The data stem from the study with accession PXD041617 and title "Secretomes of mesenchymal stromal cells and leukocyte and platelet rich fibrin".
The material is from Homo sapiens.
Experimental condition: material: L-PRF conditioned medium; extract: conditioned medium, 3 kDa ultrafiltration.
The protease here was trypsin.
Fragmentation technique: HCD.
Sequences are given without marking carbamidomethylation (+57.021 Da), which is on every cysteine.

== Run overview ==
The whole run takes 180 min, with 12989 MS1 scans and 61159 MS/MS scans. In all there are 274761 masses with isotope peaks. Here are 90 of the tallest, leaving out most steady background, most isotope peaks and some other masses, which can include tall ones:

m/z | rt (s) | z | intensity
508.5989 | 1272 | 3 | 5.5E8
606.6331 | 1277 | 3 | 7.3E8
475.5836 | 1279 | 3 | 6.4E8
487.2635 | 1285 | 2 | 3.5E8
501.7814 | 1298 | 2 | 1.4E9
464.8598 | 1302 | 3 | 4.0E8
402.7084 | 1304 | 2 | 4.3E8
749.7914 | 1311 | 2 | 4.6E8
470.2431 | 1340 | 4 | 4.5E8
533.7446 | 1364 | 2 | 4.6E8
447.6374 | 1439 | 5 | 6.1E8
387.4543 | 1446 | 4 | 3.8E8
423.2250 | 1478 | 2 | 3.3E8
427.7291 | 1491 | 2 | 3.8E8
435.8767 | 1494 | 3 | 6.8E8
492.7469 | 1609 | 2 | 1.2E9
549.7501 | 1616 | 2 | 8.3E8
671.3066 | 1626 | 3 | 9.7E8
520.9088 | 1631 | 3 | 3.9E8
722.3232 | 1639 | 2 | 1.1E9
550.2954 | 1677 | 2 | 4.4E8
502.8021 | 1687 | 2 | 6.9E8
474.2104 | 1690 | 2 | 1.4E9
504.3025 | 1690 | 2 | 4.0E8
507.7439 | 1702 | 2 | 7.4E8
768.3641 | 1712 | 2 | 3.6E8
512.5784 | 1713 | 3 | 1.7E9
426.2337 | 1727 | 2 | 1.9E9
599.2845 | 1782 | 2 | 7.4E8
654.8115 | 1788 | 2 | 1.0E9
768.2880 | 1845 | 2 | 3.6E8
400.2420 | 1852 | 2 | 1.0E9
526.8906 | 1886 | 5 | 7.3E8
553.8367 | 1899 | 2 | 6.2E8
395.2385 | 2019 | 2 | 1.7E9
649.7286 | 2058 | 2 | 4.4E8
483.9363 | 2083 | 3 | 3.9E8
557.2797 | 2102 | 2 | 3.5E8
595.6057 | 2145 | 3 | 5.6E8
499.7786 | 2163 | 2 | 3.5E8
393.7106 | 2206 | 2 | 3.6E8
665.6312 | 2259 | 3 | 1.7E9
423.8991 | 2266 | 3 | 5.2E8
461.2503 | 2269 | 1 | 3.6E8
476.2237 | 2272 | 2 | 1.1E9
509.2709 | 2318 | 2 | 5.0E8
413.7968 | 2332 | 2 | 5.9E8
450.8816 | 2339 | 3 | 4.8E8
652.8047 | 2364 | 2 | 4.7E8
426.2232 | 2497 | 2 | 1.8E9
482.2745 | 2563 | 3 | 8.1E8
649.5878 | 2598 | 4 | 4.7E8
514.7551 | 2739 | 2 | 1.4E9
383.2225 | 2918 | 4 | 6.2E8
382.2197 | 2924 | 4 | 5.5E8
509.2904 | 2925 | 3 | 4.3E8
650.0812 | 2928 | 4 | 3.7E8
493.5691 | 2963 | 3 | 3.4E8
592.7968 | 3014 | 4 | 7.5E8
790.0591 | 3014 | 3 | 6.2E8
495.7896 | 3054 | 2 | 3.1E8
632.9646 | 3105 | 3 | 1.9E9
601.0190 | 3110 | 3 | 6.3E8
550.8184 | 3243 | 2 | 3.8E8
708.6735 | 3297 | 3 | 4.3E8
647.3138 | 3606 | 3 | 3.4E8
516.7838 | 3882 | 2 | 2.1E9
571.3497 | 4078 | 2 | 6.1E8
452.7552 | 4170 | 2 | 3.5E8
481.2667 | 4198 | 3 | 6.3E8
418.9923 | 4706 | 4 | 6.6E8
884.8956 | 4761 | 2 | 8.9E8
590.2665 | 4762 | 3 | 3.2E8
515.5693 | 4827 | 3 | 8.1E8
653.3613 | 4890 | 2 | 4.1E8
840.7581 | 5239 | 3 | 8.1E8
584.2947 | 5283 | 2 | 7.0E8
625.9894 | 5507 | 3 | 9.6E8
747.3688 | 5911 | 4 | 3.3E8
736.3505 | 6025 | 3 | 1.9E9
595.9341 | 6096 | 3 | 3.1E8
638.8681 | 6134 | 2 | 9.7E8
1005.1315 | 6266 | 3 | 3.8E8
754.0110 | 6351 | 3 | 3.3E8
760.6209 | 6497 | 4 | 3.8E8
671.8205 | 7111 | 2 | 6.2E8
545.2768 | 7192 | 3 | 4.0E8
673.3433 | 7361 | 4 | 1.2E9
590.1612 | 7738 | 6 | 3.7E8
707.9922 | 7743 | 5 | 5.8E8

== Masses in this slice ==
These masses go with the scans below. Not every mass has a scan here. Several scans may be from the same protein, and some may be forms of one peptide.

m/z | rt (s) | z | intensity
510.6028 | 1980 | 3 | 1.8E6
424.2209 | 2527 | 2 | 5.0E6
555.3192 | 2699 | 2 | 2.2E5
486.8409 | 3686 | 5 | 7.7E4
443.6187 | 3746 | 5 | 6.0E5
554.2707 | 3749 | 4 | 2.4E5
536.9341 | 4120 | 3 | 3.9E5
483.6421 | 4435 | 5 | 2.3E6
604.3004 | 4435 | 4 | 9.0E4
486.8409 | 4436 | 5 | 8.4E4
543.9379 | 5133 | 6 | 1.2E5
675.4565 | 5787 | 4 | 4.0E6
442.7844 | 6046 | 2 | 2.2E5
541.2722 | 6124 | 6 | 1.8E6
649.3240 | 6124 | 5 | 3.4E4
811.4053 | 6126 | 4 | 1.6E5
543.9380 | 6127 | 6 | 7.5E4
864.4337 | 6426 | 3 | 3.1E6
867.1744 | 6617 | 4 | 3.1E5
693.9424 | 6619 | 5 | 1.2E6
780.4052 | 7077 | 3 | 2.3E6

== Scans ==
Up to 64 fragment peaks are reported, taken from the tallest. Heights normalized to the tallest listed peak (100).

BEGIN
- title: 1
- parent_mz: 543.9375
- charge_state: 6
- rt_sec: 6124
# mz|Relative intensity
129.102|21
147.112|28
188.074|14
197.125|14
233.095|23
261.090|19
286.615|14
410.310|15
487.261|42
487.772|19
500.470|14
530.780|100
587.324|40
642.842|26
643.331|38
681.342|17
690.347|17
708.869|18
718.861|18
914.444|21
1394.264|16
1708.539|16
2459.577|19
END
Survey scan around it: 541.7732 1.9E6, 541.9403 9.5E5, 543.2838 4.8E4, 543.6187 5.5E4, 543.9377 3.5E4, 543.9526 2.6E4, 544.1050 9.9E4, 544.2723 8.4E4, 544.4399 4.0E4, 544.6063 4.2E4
Fragment matches: 147.112 = y1 +K | 487.261 = y7++ | 530.780 = y8++ +S | 587.324 = y9++ +L | 708.869 = y11++ +DQ | 261.090 = b2 +ME | 129.102 = y1-H2O | 642.842 = y10-NH3++ | 233.095 = a2
Putative IDs: {"MEEIGRISIEM(+15.99)HGTLEDQLSHLRQYEK": "uncertain"}
From: Alpha-actinin-1 (ACTN1, P12814), if the peptide is right

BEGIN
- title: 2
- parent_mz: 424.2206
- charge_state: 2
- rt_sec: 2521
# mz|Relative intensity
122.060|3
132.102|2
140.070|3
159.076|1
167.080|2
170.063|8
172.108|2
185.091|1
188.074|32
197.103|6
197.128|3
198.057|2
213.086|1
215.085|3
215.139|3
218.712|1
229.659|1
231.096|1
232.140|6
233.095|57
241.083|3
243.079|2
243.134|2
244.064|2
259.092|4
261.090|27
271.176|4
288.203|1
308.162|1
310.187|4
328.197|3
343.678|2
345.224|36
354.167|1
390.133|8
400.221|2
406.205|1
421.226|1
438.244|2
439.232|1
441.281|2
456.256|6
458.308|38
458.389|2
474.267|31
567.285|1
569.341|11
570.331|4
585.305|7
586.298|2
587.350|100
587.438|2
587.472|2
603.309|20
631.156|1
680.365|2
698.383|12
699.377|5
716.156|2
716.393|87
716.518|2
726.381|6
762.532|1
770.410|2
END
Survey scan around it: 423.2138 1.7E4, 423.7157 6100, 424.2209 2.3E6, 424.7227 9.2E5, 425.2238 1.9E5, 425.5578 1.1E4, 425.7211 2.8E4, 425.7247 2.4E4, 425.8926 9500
Fragment matches: 132.102 = y1 +I | 288.203 = y2 +R | 345.224 = y3 +G | 458.308 = y4 +I | 229.659 = y4++ | 587.350 = y5 +E | 716.393 = y6 +E | 261.090 = b2 +ME | 390.133 = b3 +E | 271.176 = y2-NH3 | 328.197 = y3-NH3 | 441.281 = y4-NH3 | 569.341 = y5-H2O | 698.383 = y6-H2O | 243.079 = b2-H2O | 233.095 = a2 | 215.139 = internal EI-CO | 231.096 = internal EE-CO | 241.083 = internal EE-H2O | 243.134 = internal EI | 259.092 = internal EE | 456.256 = internal EIGR
Putative IDs: {"MEEIGRI": "secure"}
From: Alpha-actinin-1 (ACTN1, P12814) (or a close relative)

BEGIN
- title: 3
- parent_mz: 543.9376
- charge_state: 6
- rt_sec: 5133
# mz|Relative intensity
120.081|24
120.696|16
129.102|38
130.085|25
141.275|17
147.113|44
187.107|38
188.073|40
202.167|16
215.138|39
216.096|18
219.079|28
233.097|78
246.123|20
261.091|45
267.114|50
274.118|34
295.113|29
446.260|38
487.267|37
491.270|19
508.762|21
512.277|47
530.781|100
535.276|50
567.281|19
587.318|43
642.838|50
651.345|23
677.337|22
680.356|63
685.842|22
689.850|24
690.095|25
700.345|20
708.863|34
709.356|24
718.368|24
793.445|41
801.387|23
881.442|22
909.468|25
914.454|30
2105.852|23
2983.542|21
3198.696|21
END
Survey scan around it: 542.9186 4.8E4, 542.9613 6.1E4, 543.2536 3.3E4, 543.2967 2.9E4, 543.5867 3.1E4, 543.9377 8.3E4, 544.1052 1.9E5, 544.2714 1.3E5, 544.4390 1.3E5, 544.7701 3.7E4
Fragment matches: 147.113 = y1 +K | 567.281 = y4 +QYE | 487.267 = y7++ +HLR | 530.781 = y8++ +S | 587.318 = y9++ +L | 651.345 = y10++ +Q | 708.863 = y11++ +D | 261.091 = b2 +ME | 129.102 = y1-H2O | 130.085 = y1-NH3 | 642.838 = y10-NH3++ | 700.345 = y11-NH3++ | 233.097 = a2
Putative IDs: {"MEEIGRISIEM(+15.99)HGTLEDQLSHLRQYEK": "probable"}
From: Alpha-actinin-1 (ACTN1, P12814)

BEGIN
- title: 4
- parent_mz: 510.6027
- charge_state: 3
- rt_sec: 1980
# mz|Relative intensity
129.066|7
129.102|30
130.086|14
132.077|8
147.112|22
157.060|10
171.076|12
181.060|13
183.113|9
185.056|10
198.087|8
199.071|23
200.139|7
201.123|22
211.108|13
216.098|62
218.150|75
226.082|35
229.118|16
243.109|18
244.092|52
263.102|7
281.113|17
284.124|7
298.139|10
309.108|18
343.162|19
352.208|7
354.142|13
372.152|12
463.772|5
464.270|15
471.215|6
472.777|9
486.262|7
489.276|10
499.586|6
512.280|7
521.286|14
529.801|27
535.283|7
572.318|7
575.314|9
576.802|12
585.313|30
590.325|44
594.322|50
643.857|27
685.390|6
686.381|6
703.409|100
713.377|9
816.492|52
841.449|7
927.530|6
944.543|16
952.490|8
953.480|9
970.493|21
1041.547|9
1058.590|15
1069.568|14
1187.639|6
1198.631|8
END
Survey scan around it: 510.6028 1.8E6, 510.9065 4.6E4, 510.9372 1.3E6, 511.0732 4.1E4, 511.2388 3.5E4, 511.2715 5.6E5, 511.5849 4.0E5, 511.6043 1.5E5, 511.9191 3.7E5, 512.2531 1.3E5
Fragment matches: 147.112 = y1 +K | 218.150 = y2 +A | 489.276 = y4 +RD | 590.325 = y5 +T | 703.409 = y6 +L | 352.208 = y6++ | 816.492 = y7 +I | 944.543 = y8 +Q | 472.777 = y8++ | 1058.590 = y9 +N | 529.801 = y9++ | 1187.639 = y10 +E | 594.322 = y10++ | 643.857 = y11++ +V | 244.092 = b2 +NE | 343.162 = b3 +V | 129.102 = y1-H2O | 130.086 = y1-NH3 | 200.139 = y2-H2O | 201.123 = y2-NH3 | 572.318 = y5-H2O | 686.381 = y6-NH3 | 927.530 = y8-NH3 | 463.772 = y8-H2O++ | 464.270 = y8-NH3++ | 521.286 = y9-NH3++ | 585.313 = y10-H2O++ | 226.082 = b2-H2O | 216.098 = a2 | 211.108 = internal EV-H2O | 229.118 = internal EV | 243.109 = internal NQ | 354.142 = internal ENQ-H2O | 372.152 = internal ENQ
Putative IDs: {"NEVENQILTRDAK": "secure"}
From: Alpha-actinin-1 (ACTN1, P12814) (or a close relative)

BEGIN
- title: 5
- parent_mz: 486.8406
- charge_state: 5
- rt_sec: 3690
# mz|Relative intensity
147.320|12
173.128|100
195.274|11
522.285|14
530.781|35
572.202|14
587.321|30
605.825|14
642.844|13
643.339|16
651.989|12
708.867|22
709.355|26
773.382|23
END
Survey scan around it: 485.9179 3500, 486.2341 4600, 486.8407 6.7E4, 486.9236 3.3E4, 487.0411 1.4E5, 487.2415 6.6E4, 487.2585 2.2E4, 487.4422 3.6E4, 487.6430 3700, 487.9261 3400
Against scan 3, the neutral mass is about 828.42 Da lighter. The peaks in common include scan 3's y8++, y9++ and y11++.
Fragment matches: 530.781 = y8++ | 587.321 = y9++ +L | 708.867 = y11++ +DQ | 773.382 = y12++ +E | 651.989 = y16+++ | 642.844 = y10-NH3++ | 173.128 = a2
Putative IDs: {"SIEM(+15.99)HGTLEDQLSHLRQYEK": "favoured", "SIEMH(+15.99)GTLEDQLSHLRQYEK": "outside chance"}
From: Alpha-actinin-1 (ACTN1, P12814)

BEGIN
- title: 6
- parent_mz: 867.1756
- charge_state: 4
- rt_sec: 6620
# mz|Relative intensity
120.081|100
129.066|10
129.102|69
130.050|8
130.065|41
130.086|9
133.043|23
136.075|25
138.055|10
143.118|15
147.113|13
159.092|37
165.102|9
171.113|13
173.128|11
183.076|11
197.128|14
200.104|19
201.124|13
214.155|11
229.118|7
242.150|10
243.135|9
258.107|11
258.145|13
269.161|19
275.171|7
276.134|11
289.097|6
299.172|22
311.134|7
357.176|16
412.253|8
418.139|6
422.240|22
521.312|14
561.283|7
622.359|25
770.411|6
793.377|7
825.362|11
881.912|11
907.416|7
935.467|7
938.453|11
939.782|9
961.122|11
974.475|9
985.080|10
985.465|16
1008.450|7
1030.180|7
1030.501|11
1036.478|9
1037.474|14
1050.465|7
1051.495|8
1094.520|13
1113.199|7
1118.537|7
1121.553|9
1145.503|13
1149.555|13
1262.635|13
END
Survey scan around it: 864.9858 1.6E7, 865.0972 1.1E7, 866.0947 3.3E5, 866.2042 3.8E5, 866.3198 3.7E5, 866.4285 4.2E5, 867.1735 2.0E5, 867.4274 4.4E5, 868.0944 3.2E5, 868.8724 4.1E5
Fragment matches: 269.161 = y2 +HI | 1008.450 = y8 | 1145.503 = y9 +H | 881.912 = y14++ | 938.453 = y15++ +L | 229.118 = b2 +ID | 357.176 = b3 +Q | 1036.478 = b9 | 1149.555 = b10 +L | 1262.635 = b11 +I | 201.124 = a2 | 1121.553 = a10 | 120.081 = imm(F) | 136.075 = imm(Y)
Putative IDs: {"IDQLEGDHQLIQEALIFDNKHTNYTMEHI": "probable"}
From: Alpha-actinin-1 (ACTN1, P12814)

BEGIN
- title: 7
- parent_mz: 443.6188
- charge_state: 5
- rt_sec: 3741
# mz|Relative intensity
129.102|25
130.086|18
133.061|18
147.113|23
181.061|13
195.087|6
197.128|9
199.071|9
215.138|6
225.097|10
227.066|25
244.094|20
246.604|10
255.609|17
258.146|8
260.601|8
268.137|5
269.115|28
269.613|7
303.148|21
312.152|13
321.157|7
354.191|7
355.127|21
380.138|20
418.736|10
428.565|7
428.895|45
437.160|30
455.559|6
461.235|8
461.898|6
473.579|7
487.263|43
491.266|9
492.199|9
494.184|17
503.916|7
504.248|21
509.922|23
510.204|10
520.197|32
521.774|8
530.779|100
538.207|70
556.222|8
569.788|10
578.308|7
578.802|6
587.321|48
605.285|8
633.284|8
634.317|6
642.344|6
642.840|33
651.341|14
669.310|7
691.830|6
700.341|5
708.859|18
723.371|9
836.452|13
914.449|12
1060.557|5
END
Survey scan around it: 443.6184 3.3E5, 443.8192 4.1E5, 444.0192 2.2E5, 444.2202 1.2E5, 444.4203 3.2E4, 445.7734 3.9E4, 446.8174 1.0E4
Compared with scan 3, the neutral mass is about 1044.52 Da lighter. Recurring here: scan 3's y1, y7++, y8++, y9++, y10++ and y11++.
Fragment matches: 147.113 = y1 +K | 723.371 = y5 | 836.452 = y6 +L | 418.736 = y6++ | 487.263 = y7++ +H | 1060.557 = y8 +S | 530.779 = y8++ | 354.191 = y8+++ | 587.321 = y9++ +L | 651.341 = y10++ +Q | 708.859 = y11++ +D | 556.222 = b5 | 669.310 = b6 +L | 129.102 = y1-H2O | 130.086 = y1-NH3 | 258.146 = y2-H2O | 521.774 = y8-H2O++ | 578.308 = y9-H2O++ | 578.802 = y9-NH3++ | 642.344 = y10-H2O++ | 642.840 = y10-NH3++ | 700.341 = y11-NH3++ | 380.138 = b3-H2O | 437.160 = b4-H2O | 538.207 = b5-H2O | 269.613 = b5-H2O++ | 195.087 = internal HG | 197.128 = internal TL-H2O | 215.138 = internal TL | 225.097 = internal SH | 244.094 = internal DQ
Putative IDs: {"EMHGTLEDQLSHLRQYEK": "secure"}
From: Alpha-actinin-1 (ACTN1, P12814)

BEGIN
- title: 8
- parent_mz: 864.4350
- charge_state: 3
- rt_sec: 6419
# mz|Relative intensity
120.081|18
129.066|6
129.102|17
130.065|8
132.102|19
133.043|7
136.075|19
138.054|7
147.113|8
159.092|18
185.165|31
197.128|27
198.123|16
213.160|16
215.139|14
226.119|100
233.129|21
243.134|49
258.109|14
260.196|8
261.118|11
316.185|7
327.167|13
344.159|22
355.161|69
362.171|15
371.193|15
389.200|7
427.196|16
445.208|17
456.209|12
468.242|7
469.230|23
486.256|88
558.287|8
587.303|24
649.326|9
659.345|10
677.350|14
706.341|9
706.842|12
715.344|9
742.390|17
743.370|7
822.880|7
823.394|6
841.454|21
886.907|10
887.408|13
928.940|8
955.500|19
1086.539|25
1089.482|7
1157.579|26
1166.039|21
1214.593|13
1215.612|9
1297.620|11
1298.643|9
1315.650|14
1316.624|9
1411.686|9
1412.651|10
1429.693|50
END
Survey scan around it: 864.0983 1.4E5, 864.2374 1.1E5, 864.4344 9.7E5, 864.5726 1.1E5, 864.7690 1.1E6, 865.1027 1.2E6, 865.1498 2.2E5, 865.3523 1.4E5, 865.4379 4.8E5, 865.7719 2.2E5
Fragment matches: 132.102 = y1 +I | 389.200 = y3 +QE | 486.256 = y4 +P | 587.303 = y5 +T | 213.160 = b2 +IV | 742.390 = b6 | 841.454 = b7 +V | 955.500 = b8 +N | 1086.539 = b9 +M | 1157.579 = b10 +A | 1214.593 = b11 +G | 1315.650 = b12 +T | 1429.693 = b13 +N | 715.344 = b13++ | 243.134 = y2-H2O | 371.193 = y3-H2O | 468.242 = y4-H2O | 469.230 = y4-NH3 | 1297.620 = b12-H2O | 649.326 = b12-H2O++ | 1411.686 = b13-H2O | 1412.651 = b13-NH3 | 706.341 = b13-H2O++ | 706.842 = b13-NH3++ | 887.408 = b16-NH3++ | 185.165 = a2 | 129.066 = internal AG | 197.128 = internal TI-H2O | 198.123 = internal PQ-CO | 215.139 = internal TI | 226.119 = internal PQ | 258.109 = internal QE | 316.185 = internal TTI | 327.167 = internal TPQ | 344.159 = internal AGTN | 355.161 = internal PQE | 362.171 = internal PYT | 456.209 = internal TPQE | 677.350 = internal PYTTIT | 136.075 = imm(Y)
Putative IDs: {"IVQTYHVNMAGTNPYTTITPQEI": "secure"}
From: Alpha-actinin-1 (ACTN1, P12814)

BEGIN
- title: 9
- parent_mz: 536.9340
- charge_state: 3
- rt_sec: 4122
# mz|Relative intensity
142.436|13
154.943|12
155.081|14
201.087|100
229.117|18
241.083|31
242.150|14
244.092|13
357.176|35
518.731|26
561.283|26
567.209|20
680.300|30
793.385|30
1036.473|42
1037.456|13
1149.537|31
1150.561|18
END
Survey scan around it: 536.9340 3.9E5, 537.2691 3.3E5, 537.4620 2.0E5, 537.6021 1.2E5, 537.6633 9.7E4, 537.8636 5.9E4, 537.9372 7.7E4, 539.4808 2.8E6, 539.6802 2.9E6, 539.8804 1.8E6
Relative to scan 6, this peptide measures about 1856.89 Da lighter. Recurring here: scan 6's b2, b3, b9 and b10.
Fragment matches: 229.117 = b2 +ID | 357.176 = b3 +Q | 1036.473 = b9 | 518.731 = b9++ | 1149.537 = b10 +L | 201.087 = y2-H2O | 242.150 = internal QL | 244.092 = internal DQ
Putative IDs: {"IDQLEGDHQLIQEA": "favoured"}
From: Alpha-actinin-1 (ACTN1, P12814), if the peptide is right

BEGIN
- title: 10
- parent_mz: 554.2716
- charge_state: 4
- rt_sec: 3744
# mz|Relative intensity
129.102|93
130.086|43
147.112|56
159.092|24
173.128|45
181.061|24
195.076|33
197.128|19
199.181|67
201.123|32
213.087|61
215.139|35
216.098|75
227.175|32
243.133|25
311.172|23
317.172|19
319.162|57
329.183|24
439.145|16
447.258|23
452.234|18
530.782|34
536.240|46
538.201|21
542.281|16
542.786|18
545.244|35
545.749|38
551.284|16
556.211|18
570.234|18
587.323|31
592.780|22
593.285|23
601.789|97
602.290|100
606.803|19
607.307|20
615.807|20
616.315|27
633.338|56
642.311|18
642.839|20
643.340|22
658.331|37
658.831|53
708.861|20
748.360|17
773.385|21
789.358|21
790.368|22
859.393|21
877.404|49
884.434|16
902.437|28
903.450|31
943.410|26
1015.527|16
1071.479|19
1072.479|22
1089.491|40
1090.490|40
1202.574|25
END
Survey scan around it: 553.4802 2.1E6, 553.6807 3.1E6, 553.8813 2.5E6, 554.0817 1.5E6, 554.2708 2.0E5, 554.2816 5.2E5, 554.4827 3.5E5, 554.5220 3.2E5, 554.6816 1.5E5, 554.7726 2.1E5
The same neutral mass as scan 7, in a different charge state and at about the same time. Recurring here: scan 7's b5, y1, y8++, y9++ and y11++.
Fragment matches: 147.112 = y1 +K | 530.782 = y8++ | 587.323 = y9++ +L | 708.861 = y11++ +DQ | 773.385 = y12++ +E | 556.211 = b5 | 129.102 = y1-H2O | 130.086 = y1-NH3 | 642.839 = y10-NH3++ | 538.201 = b5-H2O | 643.340 = y10-NH3++ iso1
Putative IDs: {"EMHGTLEDQLSHLRQYEK": "probable"}
From: Alpha-actinin-1 (ACTN1, P12814)

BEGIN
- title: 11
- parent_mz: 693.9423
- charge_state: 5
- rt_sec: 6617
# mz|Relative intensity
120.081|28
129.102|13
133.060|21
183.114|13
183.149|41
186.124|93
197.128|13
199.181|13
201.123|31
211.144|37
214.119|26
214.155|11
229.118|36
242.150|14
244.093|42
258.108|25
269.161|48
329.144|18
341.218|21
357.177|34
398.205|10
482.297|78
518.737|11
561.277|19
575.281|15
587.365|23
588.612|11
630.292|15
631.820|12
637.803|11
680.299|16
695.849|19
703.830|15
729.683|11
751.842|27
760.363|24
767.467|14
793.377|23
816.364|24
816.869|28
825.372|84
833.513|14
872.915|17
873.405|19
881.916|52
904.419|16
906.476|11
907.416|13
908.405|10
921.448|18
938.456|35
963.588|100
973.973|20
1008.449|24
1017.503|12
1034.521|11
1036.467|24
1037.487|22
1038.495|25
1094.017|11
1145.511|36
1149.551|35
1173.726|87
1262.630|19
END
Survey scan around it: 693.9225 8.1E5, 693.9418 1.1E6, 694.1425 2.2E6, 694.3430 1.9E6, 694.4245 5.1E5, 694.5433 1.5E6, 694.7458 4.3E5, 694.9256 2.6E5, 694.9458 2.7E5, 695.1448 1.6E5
Same neutral mass as scan 6, in a different charge state and at about the same time. Recurring here: scan 6's b9, b10, b11, y2, y8, y9, y14++ and y15++.
Fragment matches: 269.161 = y2 +HI | 398.205 = y3 +E | 630.292 = y5 +TM | 1008.449 = y8 +TNY | 1145.511 = y9 +H | 751.842 = y12++ +DNK | 825.372 = y13++ +F | 881.916 = y14++ +I | 938.456 = y15++ +L | 973.973 = y16++ +A | 1038.495 = y17++ +E | 229.118 = b2 +ID | 357.177 = b3 +Q | 908.405 = b8 | 1036.467 = b9 +Q | 518.737 = b9++ | 1149.551 = b10 +L | 575.281 = b10++ | 1262.630 = b11 +I | 631.820 = b11++ | 695.849 = b12++ +Q | 760.363 = b13++ +E | 816.364 = y13-H2O++ | 872.915 = y14-H2O++ | 873.405 = y14-NH3++ | 1094.017 = y18-NH3++ | 201.123 = a2 | 214.155 = internal QL-CO | 242.150 = internal QL | 244.093 = internal DQ | 258.108 = internal QE | 329.144 = internal QEA | 120.081 = imm(F) | 816.869 = y13-H2O++ iso1
Putative IDs: {"IDQLEGDHQLIQEALIFDNKHTNYTMEHI": "secure"}
From: Alpha-actinin-1 (ACTN1, P12814)

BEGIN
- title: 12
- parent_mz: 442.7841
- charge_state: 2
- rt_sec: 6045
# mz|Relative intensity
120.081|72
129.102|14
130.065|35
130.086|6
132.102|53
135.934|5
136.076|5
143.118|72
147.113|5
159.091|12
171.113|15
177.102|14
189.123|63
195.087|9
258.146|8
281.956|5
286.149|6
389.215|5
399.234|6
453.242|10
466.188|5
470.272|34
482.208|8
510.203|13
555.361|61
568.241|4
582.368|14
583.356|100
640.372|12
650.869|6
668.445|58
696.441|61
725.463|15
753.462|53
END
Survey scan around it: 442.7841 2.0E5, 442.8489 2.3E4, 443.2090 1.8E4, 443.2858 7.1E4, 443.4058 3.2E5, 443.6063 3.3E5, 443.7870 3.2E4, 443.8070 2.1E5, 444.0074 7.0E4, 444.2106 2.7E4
Fragment matches: 132.102 = y1 +I | 189.123 = y2 +G | 286.149 = b2 +ER | 399.234 = b3 +L | 470.272 = b4 +A | 583.356 = b5 +I | 696.441 = b6 +L | 753.462 = b7 +G | 171.113 = y2-H2O | 453.242 = b4-NH3 | 555.361 = a5 | 668.445 = a6 | 725.463 = a7
Putative IDs: {"ERLAILGI": "secure"}
From: Alpha-actinin-1 (ACTN1, P12814)

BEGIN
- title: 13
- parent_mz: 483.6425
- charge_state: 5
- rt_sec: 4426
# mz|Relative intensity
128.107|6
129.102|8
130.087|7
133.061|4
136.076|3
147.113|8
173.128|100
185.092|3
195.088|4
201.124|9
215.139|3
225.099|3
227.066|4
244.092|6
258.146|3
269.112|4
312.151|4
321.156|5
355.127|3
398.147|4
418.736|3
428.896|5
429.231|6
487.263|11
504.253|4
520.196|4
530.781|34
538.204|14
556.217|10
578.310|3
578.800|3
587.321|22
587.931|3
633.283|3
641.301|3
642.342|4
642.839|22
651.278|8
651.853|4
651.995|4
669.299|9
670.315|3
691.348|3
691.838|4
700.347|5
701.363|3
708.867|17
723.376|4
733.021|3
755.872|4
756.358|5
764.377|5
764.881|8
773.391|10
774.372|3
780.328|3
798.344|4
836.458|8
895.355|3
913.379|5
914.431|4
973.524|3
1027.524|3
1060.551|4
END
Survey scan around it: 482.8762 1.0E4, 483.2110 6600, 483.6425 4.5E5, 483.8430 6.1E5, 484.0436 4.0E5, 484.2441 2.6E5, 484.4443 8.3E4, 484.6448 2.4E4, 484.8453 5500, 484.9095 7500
Compared with scan 7, the neutral mass is about 200.12 Da heavier. Shared peaks include scan 7's y5, y6, y6++, y7++, y8, y8++, y9++ and y11++.
Fragment matches: 147.113 = y1 +K | 723.376 = y5 | 836.458 = y6 +L | 418.736 = y6++ | 973.524 = y7 +H | 487.263 = y7++ | 1060.551 = y8 +S | 530.781 = y8++ | 587.321 = y9++ +L | 708.867 = y11++ +DQ | 773.391 = y12++ +E | 651.995 = y16+++ | 201.124 = b2 +SI | 129.102 = y1-H2O | 130.087 = y1-NH3 | 258.146 = y2-H2O | 578.310 = y9-H2O++ | 578.800 = y9-NH3++ | 642.342 = y10-H2O++ | 642.839 = y10-NH3++ | 700.347 = y11-NH3++ | 764.377 = y12-H2O++ | 764.881 = y12-NH3++ | 312.151 = b3-H2O | 669.299 = b12-NH3++ | 173.128 = a2 | 195.088 = internal HG | 215.139 = internal TL | 225.099 = internal SH | 244.092 = internal DQ | 398.147 = internal EMH | 136.076 = imm(Y)
Putative IDs: {"SIEMHGTLEDQLSHLRQYEK": "secure"}
From: Alpha-actinin-1 (ACTN1, P12814)

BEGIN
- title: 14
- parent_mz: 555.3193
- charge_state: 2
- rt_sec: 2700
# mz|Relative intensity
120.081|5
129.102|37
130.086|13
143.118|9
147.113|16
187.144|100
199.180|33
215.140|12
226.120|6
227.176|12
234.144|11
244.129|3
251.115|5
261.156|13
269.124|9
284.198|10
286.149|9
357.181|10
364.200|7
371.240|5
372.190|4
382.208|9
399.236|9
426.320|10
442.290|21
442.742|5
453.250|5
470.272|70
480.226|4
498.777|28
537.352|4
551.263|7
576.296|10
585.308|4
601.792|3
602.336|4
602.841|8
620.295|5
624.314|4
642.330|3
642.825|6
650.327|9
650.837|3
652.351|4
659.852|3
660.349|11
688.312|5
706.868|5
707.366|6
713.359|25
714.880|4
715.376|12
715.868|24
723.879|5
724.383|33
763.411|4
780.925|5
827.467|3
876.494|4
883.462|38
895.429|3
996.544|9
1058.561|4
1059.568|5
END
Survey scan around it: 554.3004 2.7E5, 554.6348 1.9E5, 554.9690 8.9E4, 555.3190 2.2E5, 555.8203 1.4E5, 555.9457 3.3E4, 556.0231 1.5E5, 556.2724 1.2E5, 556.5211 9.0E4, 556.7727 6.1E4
Fragment matches: 147.113 = y1 +K | 234.144 = y2 +S | 576.296 = y5 +NEV | 713.359 = y6 +H | 357.181 = y6++ | 883.462 = y8 +GI | 996.544 = y9 +L | 498.777 = y9++ | 227.176 = b2 +IL | 284.198 = b3 +G | 876.494 = b8 | 129.102 = y1-H2O | 130.086 = y1-NH3 | 199.180 = a2
Putative IDs: {"ILGIHNEVSK": "secure"}
From: Alpha-actinin-1 (ACTN1, P12814)

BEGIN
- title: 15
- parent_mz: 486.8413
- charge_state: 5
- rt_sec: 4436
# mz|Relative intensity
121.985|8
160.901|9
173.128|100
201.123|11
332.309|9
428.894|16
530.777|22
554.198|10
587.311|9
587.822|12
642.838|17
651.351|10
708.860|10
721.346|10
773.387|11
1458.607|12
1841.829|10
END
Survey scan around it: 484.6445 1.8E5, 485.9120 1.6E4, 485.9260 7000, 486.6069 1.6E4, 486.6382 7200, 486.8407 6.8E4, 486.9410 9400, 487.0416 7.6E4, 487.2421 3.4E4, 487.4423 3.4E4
Compared with scan 13, the neutral mass is about 15.99 Da heavier. Shared peaks include scan 13's b2, y8++, y9++, y11++ and y12++.
Fragment matches: 530.777 = y8++ | 587.311 = y9++ +L | 651.351 = y10++ +Q | 708.860 = y11++ +D | 773.387 = y12++ +E | 201.123 = b2 +SI | 642.838 = y10-NH3++ | 173.128 = a2
Putative IDs: {"SIEM(+15.99)HGTLEDQLSHLRQYEK": "probable", "SIEMH(+15.99)GTLEDQLSHLRQYEK": "outside chance"}
From: Alpha-actinin-1 (ACTN1, P12814)

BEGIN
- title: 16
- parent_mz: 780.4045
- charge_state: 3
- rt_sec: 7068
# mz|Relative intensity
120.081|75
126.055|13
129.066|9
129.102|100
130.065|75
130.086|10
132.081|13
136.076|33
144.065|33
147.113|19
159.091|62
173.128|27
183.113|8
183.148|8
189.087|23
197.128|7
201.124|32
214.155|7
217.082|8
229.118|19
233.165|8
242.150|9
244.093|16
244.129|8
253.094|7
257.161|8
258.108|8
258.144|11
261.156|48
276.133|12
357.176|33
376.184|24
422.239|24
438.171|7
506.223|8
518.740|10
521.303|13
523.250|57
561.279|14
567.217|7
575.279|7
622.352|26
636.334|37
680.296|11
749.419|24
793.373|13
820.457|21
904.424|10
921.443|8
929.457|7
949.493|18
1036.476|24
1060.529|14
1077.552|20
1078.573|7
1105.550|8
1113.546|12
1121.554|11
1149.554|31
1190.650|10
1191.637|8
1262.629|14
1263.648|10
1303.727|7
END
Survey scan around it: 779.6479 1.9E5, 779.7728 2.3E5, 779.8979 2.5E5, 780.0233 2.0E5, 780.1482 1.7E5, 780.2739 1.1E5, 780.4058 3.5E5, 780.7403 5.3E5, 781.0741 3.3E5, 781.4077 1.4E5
Relative to scan 6, this peptide measures about 1126.48 Da lighter. Shared peaks include that scan's b2, b3, b9, b10 and b11.
Fragment matches: 147.113 = y1 +K | 261.156 = y2 +N | 376.184 = y3 +D | 523.250 = y4 +F | 636.334 = y5 +I | 749.419 = y6 +L | 820.457 = y7 +A | 949.493 = y8 +E | 1077.552 = y9 +Q | 1190.650 = y10 +I | 1303.727 = y11 +L | 1113.546 = y19++ | 229.118 = b2 +ID | 357.176 = b3 +Q | 1036.476 = b9 | 518.740 = b9++ | 1149.554 = b10 +L | 575.279 = b10++ | 1262.629 = b11 +I | 129.102 = y1-H2O | 130.086 = y1-NH3 | 244.129 = y2-NH3 | 506.223 = y4-NH3 | 1060.529 = y9-NH3 | 201.124 = a2 | 1121.554 = a10 | 214.155 = internal QL-CO | 242.150 = internal QL | 244.093 = internal DQ | 253.094 = internal DH | 258.108 = internal QE | 438.171 = internal GDHQ | 120.081 = imm(F)
Putative IDs: {"IDQLEGDHQLIQEALIFDNK": "secure"}
From: Alpha-actinin-1 (ACTN1, P12814)

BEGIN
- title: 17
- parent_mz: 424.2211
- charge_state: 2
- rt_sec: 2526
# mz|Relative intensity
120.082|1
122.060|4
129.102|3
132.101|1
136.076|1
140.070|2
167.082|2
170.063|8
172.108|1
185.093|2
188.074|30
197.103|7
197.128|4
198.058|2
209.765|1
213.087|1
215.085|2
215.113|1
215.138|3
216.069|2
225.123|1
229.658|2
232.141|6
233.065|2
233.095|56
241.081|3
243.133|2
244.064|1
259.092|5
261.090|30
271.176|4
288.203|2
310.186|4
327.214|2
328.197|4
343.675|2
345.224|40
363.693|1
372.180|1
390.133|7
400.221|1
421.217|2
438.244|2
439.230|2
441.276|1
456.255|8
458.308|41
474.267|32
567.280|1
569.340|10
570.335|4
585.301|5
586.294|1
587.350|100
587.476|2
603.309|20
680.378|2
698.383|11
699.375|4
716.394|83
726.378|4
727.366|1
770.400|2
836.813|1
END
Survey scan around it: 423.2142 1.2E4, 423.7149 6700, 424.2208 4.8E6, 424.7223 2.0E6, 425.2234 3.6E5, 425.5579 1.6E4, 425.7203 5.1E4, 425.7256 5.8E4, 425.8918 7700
Same precursor as scan 2 and at about the same time. Recurring here: scan 2's b3, y1, y2, y3, y4, y4++, y5 and y6.
Fragment matches: 132.101 = y1 +I | 288.203 = y2 +R | 345.224 = y3 +G | 458.308 = y4 +I | 229.658 = y4++ | 587.350 = y5 +E | 716.394 = y6 +E | 261.090 = b2 +ME | 390.133 = b3 +E | 271.176 = y2-NH3 | 327.214 = y3-H2O | 328.197 = y3-NH3 | 569.340 = y5-H2O | 698.383 = y6-H2O | 233.095 = a2 | 215.138 = internal EI-CO | 225.123 = internal EI-H2O | 241.081 = internal EE-H2O | 243.133 = internal EI | 259.092 = internal EE | 456.255 = internal EIGR
Putative IDs: {"MEEIGRI": "secure"}
From: Alpha-actinin-1 (ACTN1, P12814) (or a close relative)

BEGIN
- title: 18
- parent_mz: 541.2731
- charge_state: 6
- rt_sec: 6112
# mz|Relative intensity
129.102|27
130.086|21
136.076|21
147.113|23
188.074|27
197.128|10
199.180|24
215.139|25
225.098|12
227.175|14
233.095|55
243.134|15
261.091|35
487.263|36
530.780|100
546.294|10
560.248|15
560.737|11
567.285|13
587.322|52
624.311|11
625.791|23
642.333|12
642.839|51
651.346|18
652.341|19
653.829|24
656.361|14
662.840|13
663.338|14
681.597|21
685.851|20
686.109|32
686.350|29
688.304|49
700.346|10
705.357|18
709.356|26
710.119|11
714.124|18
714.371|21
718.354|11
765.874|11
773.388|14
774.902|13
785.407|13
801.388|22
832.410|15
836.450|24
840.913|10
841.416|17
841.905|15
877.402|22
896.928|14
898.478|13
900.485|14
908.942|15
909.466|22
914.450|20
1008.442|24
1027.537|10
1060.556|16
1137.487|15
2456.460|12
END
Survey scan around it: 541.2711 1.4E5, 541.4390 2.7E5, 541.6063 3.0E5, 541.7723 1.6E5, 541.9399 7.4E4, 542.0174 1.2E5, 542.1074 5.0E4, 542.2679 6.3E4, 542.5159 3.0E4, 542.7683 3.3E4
Against scan 3, this peptide measures about 15.99 Da lighter. Shared peaks include scan 3's b2, y1, y4, y7++, y8++, y9++ and y10++.
Fragment matches: 147.113 = y1 +K | 567.285 = y4 +QYE | 836.450 = y6 +LR | 487.263 = y7++ +H | 1060.556 = y8 +S | 530.780 = y8++ | 587.322 = y9++ +L | 651.346 = y10++ +Q | 773.388 = y12++ +ED | 261.091 = b2 +ME | 560.248 = b5 +EIG | 129.102 = y1-H2O | 130.086 = y1-NH3 | 705.357 = y5-H2O | 642.839 = y10-NH3++ | 700.346 = y11-NH3++ | 840.913 = b15-NH3++ | 233.095 = a2 | 136.076 = imm(Y) | 841.416 = b15-NH3++ iso1
Putative IDs: {"MEEIGRISIEMHGTLEDQLSHLRQYEK": "probable"}
From: Alpha-actinin-1 (ACTN1, P12814)

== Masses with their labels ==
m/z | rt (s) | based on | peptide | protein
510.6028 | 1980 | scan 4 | NEVENQILTRDAK | ACTN1 (or a close relative)
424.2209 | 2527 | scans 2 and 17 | MEEIGRI | ACTN1 (or a close relative)
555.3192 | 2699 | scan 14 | ILGIHNEVSK | ACTN1
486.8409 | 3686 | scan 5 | SIEM(+15.99)HGTLEDQLSHLRQYEK (site uncertain) | ACTN1
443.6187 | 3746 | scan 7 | EMHGTLEDQLSHLRQYEK | ACTN1
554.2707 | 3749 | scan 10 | EMHGTLEDQLSHLRQYEK | ACTN1
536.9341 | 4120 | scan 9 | IDQLEGDHQLIQEA (uncertain) | ACTN1, if the peptide is right
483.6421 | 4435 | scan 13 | SIEMHGTLEDQLSHLRQYEK | ACTN1
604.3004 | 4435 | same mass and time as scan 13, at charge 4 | SIEMHGTLEDQLSHLRQYEK | ACTN1
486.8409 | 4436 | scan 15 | SIEM(+15.99)HGTLEDQLSHLRQYEK (site uncertain) | ACTN1
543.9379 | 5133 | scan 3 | MEEIGRISIEM(+15.99)HGTLEDQLSHLRQYEK | ACTN1
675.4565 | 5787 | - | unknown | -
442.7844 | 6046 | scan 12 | ERLAILGI | ACTN1
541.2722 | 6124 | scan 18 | MEEIGRISIEMHGTLEDQLSHLRQYEK | ACTN1
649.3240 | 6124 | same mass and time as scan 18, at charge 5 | MEEIGRISIEMHGTLEDQLSHLRQYEK | ACTN1
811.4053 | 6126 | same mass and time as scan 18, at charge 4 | MEEIGRISIEMHGTLEDQLSHLRQYEK | ACTN1
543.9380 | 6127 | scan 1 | MEEIGRISIEM(+15.99)HGTLEDQLSHLRQYEK (uncertain) | ACTN1, if the peptide is right
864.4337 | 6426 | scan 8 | IVQTYHVNMAGTNPYTTITPQEI | ACTN1
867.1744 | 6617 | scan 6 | IDQLEGDHQLIQEALIFDNKHTNYTMEHI | ACTN1
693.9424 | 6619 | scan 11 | IDQLEGDHQLIQEALIFDNKHTNYTMEHI | ACTN1
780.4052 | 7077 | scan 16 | IDQLEGDHQLIQEALIFDNK | ACTN1

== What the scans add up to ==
- Scans 2, 3, 4, 5, 6, 7, 8, 10, 11, 12, 13, 14, 15, 16, 17 and 18: 10 peptides of Alpha-actinin-1 (ACTN1, P12814). These scans cover residues 564-600, 650-676, 685-713 and 729-741 of its 892 residues. 2 of the peptides could also come from a close relative. Scans 1 and 9 may belong here too.